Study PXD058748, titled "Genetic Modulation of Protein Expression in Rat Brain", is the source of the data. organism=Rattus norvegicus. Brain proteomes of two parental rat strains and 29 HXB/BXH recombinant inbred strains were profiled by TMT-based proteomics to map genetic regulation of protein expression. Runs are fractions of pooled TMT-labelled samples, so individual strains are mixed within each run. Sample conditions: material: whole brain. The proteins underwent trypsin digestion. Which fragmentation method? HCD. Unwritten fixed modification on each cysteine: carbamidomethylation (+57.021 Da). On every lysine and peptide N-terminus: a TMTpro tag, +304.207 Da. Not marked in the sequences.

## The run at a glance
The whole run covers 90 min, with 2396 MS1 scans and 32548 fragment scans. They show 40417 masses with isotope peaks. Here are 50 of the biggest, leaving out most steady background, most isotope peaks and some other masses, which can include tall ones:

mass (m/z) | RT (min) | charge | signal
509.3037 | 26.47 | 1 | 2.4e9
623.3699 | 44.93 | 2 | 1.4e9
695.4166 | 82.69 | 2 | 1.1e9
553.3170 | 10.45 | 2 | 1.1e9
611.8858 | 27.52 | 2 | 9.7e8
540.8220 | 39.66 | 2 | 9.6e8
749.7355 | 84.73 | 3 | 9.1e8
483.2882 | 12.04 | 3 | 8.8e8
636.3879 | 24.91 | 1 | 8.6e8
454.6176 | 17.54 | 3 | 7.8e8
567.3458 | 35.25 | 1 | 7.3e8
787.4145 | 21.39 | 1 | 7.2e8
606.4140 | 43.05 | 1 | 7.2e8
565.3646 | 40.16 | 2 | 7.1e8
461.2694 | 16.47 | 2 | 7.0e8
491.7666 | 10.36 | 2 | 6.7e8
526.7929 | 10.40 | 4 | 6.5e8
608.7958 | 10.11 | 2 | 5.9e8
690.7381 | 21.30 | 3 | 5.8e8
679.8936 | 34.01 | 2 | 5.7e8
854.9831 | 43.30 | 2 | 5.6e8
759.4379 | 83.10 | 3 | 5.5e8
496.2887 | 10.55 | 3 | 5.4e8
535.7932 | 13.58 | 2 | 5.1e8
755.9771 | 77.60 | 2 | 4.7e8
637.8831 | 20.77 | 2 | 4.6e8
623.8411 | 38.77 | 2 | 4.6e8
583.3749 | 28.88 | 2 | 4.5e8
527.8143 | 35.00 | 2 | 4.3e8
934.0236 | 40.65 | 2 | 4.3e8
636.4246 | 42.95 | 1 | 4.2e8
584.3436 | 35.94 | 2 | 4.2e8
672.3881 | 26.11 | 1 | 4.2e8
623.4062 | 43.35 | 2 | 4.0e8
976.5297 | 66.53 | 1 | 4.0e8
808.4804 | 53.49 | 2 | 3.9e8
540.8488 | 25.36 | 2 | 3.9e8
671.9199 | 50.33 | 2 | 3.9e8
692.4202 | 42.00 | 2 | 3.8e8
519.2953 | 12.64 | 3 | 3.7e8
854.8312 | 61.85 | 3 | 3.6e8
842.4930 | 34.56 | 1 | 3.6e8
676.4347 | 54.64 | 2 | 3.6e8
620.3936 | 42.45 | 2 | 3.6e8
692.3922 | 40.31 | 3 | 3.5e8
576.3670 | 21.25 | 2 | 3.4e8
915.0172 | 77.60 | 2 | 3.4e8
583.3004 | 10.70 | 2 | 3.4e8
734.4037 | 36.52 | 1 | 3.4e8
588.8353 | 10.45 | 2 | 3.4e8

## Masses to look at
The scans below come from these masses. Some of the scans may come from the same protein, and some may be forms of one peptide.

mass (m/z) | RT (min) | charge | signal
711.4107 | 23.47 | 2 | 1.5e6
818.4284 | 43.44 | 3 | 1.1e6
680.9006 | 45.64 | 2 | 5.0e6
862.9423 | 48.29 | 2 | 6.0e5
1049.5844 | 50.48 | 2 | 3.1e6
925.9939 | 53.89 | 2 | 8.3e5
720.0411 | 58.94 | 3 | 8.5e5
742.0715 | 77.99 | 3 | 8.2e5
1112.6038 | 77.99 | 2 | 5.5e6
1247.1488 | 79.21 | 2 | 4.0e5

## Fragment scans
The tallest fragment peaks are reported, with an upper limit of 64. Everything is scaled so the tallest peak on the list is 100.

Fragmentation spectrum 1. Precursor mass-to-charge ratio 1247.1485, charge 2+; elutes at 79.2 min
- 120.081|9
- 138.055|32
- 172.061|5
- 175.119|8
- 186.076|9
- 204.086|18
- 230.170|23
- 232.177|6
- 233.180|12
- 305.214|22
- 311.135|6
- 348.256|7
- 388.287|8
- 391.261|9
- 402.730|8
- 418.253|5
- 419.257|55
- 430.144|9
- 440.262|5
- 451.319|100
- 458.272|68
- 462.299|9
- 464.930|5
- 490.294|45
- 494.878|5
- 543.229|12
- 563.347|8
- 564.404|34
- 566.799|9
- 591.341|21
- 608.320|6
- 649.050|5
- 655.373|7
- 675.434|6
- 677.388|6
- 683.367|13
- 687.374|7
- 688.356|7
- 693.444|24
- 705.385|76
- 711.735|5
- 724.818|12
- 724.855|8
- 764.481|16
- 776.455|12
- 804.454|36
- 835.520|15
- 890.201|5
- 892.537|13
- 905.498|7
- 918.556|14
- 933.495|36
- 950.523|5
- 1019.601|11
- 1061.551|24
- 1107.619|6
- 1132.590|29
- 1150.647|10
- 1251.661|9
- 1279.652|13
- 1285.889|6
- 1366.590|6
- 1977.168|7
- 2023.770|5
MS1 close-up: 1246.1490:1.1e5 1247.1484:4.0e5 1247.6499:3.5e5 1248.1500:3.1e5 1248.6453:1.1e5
Assignment: NATNVEQAFMTM(+15.99)AAEIK - tentative; else NATNVEQAFM(+15.99)TMAAEIK - tentative
The fragments leave the site open.
Fragment annotation for the first candidate: 120.081 = F immonium, 305.214 = whole tag, 391.261 = a1, 419.257 = b1, 451.319 = y1, 462.299 = a2, 490.294 = b2, 563.347 = a3, 564.404 = y2, 591.341 = b3, 675.434 = y3-H2O, 677.388 = a4, 687.374 = b4-H2O, 688.356 = b4-NH3, 693.444 = y3, 705.385 = b4, 764.481 = y4, 776.455 = a5, 804.454 = b5, 835.520 = y5, 905.498 = a6, 918.556 = y6-CH4SO, 933.495 = b6, 1019.601 = y7-CH4SO, 1061.551 = b7, 1132.590 = b8, 1150.647 = y8-CH4SO, 1251.661 = a9, 1279.652 = b9

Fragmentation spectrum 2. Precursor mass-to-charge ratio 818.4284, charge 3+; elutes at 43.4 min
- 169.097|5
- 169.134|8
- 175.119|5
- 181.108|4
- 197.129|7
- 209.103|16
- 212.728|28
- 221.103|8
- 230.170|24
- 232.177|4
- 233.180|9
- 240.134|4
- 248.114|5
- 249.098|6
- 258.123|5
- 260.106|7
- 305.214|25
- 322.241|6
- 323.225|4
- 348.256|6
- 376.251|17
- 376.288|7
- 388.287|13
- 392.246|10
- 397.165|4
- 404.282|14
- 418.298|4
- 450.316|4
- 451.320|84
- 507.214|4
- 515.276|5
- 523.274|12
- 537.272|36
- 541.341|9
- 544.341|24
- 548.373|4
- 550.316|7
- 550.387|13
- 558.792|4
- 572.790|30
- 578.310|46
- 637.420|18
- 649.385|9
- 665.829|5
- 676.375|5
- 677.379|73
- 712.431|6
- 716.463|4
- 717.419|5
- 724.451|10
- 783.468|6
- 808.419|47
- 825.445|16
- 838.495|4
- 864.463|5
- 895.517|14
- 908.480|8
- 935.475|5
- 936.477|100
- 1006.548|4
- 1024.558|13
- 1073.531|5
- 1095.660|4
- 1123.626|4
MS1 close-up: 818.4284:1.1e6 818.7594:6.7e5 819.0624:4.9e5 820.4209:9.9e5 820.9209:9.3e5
Assignment: SGEVMQHAWVEGNSSVK - firm
Fragment annotation: 181.108 = HA-CO internal, 209.103 = HA internal, 258.123 = AW internal, 260.106 = MQ internal, 305.214 = whole tag, 392.246 = b1, 397.165 = MQH internal, 451.320 = y1, 537.272 = b7²⁺, 550.316 = a3, 550.387 = y2, 572.790 = b8²⁺, 578.310 = b3, 637.420 = y3, 649.385 = a4, 665.829 = b9²⁺, 677.379 = b4, 724.451 = y4, 808.419 = b5, 838.495 = y5, 895.517 = y6, 908.480 = a6, 936.477 = b6, 1006.548 = y7-H2O, 1024.558 = y7, 1073.531 = b7, 1123.626 = y8

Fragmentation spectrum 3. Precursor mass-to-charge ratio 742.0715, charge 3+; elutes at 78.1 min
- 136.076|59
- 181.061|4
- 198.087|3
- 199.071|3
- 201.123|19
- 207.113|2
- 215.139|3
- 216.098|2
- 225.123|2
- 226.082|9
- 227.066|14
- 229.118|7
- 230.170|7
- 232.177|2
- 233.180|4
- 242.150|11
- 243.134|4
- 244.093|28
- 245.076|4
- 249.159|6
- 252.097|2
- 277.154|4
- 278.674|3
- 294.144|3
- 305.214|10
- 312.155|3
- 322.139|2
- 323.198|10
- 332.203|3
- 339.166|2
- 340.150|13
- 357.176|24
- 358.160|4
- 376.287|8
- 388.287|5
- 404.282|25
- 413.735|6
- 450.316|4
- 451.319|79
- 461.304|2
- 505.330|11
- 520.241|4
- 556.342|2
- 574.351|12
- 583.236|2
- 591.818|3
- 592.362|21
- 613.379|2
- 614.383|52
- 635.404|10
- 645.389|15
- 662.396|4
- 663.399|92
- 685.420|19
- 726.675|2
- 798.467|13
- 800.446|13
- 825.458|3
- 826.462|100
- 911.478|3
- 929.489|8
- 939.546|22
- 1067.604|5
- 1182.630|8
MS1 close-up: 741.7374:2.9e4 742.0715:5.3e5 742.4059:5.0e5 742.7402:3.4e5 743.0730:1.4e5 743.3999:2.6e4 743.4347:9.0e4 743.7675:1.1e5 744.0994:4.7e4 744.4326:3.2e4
Assignment: VTSAYLQDIEDAYK - firm
Fragment annotation: 136.076 = Y immonium, 201.123 = DI-CO internal, 215.139 = IE-CO internal, 216.098 = QD-CO internal, 225.123 = IE-H2O internal, 227.066 = ED-H2O internal, 229.118 = DI internal, 242.150 = LQ internal, 243.134 = IE internal, 244.093 = QD internal, 245.076 = ED internal, 249.159 = YL-CO internal, 277.154 = YL internal, 305.214 = whole tag, 322.139 = SAY internal, 340.150 = DIE-H2O internal, 357.176 = LQD internal, 358.160 = DIE internal, 376.287 = a1, 404.282 = b1, 451.319 = y1, 505.330 = b2, 520.241 = YLQD internal, 574.351 = b3-H2O, 592.362 = b3, 614.383 = y2, 635.404 = a4, 645.389 = b4-H2O, 663.399 = b4, 685.420 = y3, 798.467 = a5, 800.446 = y4, 826.462 = b5, 911.478 = y5-H2O, 929.489 = y5, 939.546 = b6, 1067.604 = b7, 1182.630 = b8

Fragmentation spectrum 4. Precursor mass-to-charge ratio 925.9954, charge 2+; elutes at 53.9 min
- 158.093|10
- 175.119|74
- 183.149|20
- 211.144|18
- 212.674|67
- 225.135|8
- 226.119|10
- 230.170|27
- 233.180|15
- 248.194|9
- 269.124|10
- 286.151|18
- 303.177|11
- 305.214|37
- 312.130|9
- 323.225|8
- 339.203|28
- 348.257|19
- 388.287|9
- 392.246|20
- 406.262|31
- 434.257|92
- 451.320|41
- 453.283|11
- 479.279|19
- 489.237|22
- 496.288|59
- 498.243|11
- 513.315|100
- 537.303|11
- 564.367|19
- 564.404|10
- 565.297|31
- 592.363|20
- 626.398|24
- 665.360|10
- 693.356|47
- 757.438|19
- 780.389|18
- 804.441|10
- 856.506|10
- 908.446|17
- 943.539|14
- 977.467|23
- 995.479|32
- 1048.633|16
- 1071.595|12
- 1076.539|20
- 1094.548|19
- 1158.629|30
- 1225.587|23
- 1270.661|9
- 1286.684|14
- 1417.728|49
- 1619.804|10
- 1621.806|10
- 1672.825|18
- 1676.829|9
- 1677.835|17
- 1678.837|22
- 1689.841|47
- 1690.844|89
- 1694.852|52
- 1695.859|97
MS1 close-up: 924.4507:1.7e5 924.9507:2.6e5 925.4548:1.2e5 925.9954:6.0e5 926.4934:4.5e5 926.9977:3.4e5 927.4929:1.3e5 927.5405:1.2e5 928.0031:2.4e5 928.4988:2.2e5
Assignment: EMQSQSVMLPLQR - firm
Fragment annotation: 158.093 = y1-NH3, 175.119 = y1, 183.149 = LP-CO internal, 211.144 = LP internal, 286.151 = y2-NH3, 303.177 = y2, 305.214 = whole tag, 339.203 = PLQ internal, 406.262 = a1, 434.257 = b1, 496.288 = y4-NH3, 513.315 = y4, 537.303 = a2, 565.297 = b2, 626.398 = y5, 665.360 = a3, 693.356 = b3, 757.438 = y6, 780.389 = b4, 856.506 = y7, 908.446 = b5, 943.539 = y8, 977.467 = b6-H2O, 995.479 = b6, 1071.595 = y9, 1076.539 = b7-H2O, 1094.548 = b7, 1158.629 = y10, 1225.587 = b8, 1286.684 = y11, 1417.728 = y12

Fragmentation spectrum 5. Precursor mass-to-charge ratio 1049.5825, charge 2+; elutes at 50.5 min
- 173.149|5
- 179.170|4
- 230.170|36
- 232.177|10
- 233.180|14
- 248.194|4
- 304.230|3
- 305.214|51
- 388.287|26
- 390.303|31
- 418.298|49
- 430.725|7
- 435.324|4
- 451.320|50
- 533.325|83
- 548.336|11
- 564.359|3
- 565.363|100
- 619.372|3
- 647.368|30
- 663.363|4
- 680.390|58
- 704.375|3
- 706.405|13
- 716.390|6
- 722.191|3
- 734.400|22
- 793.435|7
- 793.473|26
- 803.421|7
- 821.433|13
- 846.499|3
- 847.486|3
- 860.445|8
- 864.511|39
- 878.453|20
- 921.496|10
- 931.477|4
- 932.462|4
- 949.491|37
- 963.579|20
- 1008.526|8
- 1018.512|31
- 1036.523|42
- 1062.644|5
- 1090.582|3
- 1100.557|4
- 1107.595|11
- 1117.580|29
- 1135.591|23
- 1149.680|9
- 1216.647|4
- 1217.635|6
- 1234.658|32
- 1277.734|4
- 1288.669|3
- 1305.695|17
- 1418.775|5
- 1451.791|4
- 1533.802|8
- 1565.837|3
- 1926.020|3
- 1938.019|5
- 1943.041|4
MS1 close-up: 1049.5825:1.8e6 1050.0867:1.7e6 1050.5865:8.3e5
Assignment: LDNSSGASVVAIDNK - firm
Fragment annotation: 305.214 = whole tag, 390.303 = a1, 418.298 = b1, 451.320 = y1, 533.325 = b2, 548.336 = y2-NH3, 565.363 = y2, 619.372 = a3, 647.368 = b3, 663.363 = y3-NH3, 680.390 = y3, 706.405 = a4, 716.390 = b4-H2O, 734.400 = b4, 793.435 = a5, 793.473 = y4, 803.421 = b5-H2O, 821.433 = b5, 846.499 = y5-H2O, 847.486 = y5-NH3, 860.445 = b6-H2O, 864.511 = y5, 878.453 = b6, 921.496 = a7, 931.477 = b7-H2O, 932.462 = b7-NH3, 949.491 = b7, 963.579 = y6, 1008.526 = a8, 1018.512 = b8-H2O, 1036.523 = b8, 1062.644 = y7, 1107.595 = a9, 1117.580 = b9-H2O, 1135.591 = b9, 1149.680 = y8, 1216.647 = b10-H2O, 1217.635 = b10-NH3, 1234.658 = b10, 1277.734 = y10, 1288.669 = b11-NH3, 1305.695 = b11, 1418.775 = b12, 1451.791 = y12, 1533.802 = b13, 1565.837 = y13

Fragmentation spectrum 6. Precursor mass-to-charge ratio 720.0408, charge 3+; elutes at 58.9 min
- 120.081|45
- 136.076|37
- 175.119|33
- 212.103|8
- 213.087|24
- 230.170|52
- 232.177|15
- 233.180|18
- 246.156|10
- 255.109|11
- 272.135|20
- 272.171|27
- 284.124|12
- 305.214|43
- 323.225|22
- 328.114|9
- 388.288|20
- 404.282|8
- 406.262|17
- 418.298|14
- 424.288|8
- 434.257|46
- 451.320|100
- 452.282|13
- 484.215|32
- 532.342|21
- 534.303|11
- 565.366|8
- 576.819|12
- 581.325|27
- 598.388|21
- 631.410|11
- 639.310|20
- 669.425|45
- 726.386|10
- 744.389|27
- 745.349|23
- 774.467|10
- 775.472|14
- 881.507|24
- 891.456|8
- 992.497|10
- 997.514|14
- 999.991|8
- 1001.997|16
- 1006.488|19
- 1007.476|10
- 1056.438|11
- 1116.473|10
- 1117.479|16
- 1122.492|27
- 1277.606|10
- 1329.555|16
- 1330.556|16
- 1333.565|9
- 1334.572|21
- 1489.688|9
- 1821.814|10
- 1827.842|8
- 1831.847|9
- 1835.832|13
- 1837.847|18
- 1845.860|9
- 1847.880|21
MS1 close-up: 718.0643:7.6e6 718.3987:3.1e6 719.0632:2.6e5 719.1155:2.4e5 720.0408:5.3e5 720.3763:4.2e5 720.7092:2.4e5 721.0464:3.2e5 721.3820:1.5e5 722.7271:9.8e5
Assignment: EFYFDRDPDAFK - firm
Fragment annotation: 120.081 = F immonium, 136.076 = Y immonium, 213.087 = DP internal, 272.135 = DR internal, 284.124 = PDA internal, 305.214 = whole tag, 328.114 = DPD internal, 406.262 = a1, 434.257 = b1, 451.320 = y1, 484.215 = DRDP internal, 576.819 = y7²⁺, 581.325 = b2, 598.388 = y2, 639.310 = b7²⁺, 669.425 = y3, 744.389 = b3, 745.349 = b9²⁺, 881.507 = y5, 891.456 = b4, 1006.488 = b5, 1277.606 = b7, 1489.688 = b9

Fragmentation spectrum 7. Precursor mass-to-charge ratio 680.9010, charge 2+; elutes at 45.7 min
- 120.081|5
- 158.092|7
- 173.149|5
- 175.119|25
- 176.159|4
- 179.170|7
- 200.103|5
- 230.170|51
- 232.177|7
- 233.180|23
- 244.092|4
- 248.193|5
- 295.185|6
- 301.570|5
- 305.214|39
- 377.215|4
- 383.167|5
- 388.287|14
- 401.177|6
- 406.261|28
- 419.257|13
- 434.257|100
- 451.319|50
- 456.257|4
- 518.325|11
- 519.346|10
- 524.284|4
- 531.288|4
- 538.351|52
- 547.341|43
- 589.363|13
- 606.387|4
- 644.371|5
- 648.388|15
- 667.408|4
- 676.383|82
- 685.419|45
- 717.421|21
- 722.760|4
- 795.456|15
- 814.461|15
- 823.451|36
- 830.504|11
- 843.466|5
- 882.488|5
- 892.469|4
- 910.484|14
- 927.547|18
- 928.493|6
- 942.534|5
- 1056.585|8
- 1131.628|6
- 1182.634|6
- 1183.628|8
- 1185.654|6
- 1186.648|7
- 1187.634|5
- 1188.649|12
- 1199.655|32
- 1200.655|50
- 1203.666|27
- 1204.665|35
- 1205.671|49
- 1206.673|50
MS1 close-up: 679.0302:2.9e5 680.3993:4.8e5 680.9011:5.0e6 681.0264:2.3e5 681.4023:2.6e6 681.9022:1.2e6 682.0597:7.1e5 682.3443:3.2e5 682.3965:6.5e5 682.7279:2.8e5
Assignment: NVAQLINER - good
Fragment annotation: 158.092 = y1-NH3, 175.119 = y1, 305.214 = whole tag, 401.177 = y3-NH3, 419.257 = b1, 518.325 = b2, 531.288 = y4, 589.363 = b3, 644.371 = y5, 717.421 = b4, 830.504 = b5, 843.466 = y7, 942.534 = y8

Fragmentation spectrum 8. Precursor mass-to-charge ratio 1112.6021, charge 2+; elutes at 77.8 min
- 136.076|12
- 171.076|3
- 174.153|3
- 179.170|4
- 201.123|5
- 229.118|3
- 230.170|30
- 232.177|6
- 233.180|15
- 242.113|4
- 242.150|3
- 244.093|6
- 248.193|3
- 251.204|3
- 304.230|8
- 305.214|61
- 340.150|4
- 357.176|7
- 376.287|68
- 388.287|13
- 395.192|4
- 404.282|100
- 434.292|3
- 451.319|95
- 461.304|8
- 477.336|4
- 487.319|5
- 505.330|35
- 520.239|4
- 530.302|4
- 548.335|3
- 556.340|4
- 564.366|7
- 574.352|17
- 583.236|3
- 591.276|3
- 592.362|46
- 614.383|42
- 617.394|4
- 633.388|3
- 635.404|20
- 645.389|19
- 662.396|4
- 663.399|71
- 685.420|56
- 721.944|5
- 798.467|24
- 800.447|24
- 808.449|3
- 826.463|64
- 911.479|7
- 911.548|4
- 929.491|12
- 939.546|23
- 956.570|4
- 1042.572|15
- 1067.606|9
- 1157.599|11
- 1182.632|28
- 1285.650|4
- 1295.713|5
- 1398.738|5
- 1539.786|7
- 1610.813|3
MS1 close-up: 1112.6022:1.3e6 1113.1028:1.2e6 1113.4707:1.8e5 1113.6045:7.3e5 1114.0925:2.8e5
The same neutral mass as scan 3, at another charge and at about the same time. The peaks in common include that scan's b6, b7, b8, y1, y2, y3, y4 and y5.
Assignment: VTSAYLQDIEDAYK - firm
Fragment annotation: 136.076 = Y immonium, 201.123 = DI-CO internal, 229.118 = DI internal, 242.150 = LQ internal, 244.093 = QD internal, 305.214 = whole tag, 357.176 = LQD internal, 376.287 = a1, 404.282 = b1, 434.292 = y1-NH3, 451.319 = y1, 477.336 = a2, 487.319 = b2-H2O, 505.330 = b2, 520.239 = YLQD internal, 564.366 = a3, 574.352 = b3-H2O, 592.362 = b3, 614.383 = y2, 635.404 = a4, 645.389 = b4-H2O, 663.399 = b4, 685.420 = y3, 798.467 = a5, 800.447 = y4, 808.449 = b5-H2O, 826.463 = b5, 911.479 = y5-H2O, 911.548 = a6, 929.491 = y5, 939.546 = b6, 1042.572 = y6, 1067.606 = b7, 1157.599 = y7, 1182.632 = b8, 1285.650 = y8, 1295.713 = b9, 1398.738 = y9, 1539.786 = b11, 1610.813 = b12

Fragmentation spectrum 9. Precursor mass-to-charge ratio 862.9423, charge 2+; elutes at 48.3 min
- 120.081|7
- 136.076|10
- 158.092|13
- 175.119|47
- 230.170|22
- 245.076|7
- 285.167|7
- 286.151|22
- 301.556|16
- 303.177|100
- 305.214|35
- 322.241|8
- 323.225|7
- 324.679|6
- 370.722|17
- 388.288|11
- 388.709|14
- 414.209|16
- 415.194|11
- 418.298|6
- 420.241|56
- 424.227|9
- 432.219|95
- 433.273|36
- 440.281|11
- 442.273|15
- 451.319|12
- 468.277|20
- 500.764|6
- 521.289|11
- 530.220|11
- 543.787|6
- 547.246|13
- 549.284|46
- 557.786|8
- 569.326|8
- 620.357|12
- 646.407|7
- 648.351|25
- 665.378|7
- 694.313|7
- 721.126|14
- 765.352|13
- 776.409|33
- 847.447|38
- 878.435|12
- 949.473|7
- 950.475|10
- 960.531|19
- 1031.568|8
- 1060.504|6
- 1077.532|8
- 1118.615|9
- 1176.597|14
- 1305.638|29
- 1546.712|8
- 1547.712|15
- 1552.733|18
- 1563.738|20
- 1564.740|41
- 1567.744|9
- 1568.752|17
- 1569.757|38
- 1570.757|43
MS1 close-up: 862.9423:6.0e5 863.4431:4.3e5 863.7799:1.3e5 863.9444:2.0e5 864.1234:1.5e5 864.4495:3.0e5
Assignment: DEVQALAFDEQR - firm
Fragment annotation: 120.081 = F immonium, 158.092 = y1-NH3, 175.119 = y1, 245.076 = DE internal, 285.167 = y2-H2O, 286.151 = y2-NH3, 303.177 = y2, 305.214 = whole tag, 414.209 = y3-H2O, 415.194 = y3-NH3, 420.241 = b1, 432.219 = y3, 521.289 = a2, 530.220 = y4-NH3, 547.246 = y4, 549.284 = b2, 620.357 = a3, 648.351 = b3, 694.313 = y5, 765.352 = y6, 776.409 = b4, 847.447 = b5, 878.435 = y7, 949.473 = y8, 960.531 = b6, 1031.568 = b7, 1060.504 = y9-NH3, 1077.532 = y9, 1176.597 = y10, 1305.638 = y11

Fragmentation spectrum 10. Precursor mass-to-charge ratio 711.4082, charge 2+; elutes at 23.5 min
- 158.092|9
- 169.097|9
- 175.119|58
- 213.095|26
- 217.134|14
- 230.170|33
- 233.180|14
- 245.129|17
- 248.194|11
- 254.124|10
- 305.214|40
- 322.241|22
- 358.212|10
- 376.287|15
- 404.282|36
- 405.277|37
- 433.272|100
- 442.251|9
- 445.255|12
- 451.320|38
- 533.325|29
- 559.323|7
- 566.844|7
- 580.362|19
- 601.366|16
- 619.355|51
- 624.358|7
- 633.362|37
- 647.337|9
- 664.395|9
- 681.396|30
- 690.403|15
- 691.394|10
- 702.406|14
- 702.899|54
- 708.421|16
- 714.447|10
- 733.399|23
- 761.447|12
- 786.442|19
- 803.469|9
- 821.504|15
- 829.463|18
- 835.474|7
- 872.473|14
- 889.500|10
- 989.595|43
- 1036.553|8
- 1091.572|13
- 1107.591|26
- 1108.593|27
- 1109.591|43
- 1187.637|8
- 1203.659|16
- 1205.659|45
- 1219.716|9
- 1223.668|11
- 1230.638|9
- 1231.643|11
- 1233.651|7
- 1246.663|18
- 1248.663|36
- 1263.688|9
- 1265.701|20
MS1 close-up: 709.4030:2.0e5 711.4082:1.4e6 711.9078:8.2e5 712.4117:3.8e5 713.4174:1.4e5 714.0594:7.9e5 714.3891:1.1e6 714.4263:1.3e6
Assignment: VENRPFLSR - good
Fragment annotation: 158.092 = y1-NH3, 175.119 = y1, 305.214 = whole tag, 358.212 = y3-NH3, 376.287 = a1, 404.282 = b1, 442.251 = b5-NH3²⁺, 445.255 = y7²⁺, 533.325 = b2, 619.355 = y5, 624.358 = b8²⁺, 702.406 = precursor-H2O²⁺, 702.899 = precursor-NH3²⁺, 786.442 = b4-NH3, 803.469 = b4, 872.473 = y7-NH3, 889.500 = y7

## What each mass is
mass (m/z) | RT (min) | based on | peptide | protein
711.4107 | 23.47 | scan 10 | VENRPFLSR | Ntm
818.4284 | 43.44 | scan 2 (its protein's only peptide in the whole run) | SGEVMQHAWVEGNSSVK | Dgkg (rests on one peptide)
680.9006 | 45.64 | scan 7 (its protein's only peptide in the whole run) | NVAQLINER | Arhgef4 (rests on one peptide)
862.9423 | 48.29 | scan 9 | DEVQALAFDEQR | C1qtnf4
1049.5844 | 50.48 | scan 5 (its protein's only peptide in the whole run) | LDNSSGASVVAIDNK | Tsc22d1 (or a close relative) (rests on one peptide)
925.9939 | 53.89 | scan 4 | EMQSQSVMLPLQR | C1qtnf4
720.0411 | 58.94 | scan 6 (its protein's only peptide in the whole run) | EFYFDRDPDAFK | Kcnf1 (rests on one peptide)
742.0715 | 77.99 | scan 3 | VTSAYLQDIEDAYK | Ndufa10
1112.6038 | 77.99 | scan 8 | VTSAYLQDIEDAYK | Ndufa10
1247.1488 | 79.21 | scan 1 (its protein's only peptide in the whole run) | NATNVEQAFMTM(+15.99)AAEIK (site uncertain) | Rab1b (rests on one peptide)

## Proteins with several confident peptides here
- Scans 4 and 9: 2 peptides of Complement C1q tumor necrosis factor-related protein 4 (C1qtnf4, A6HN85). These scans cover residues 98-109 and 266-278 of its 326 residues.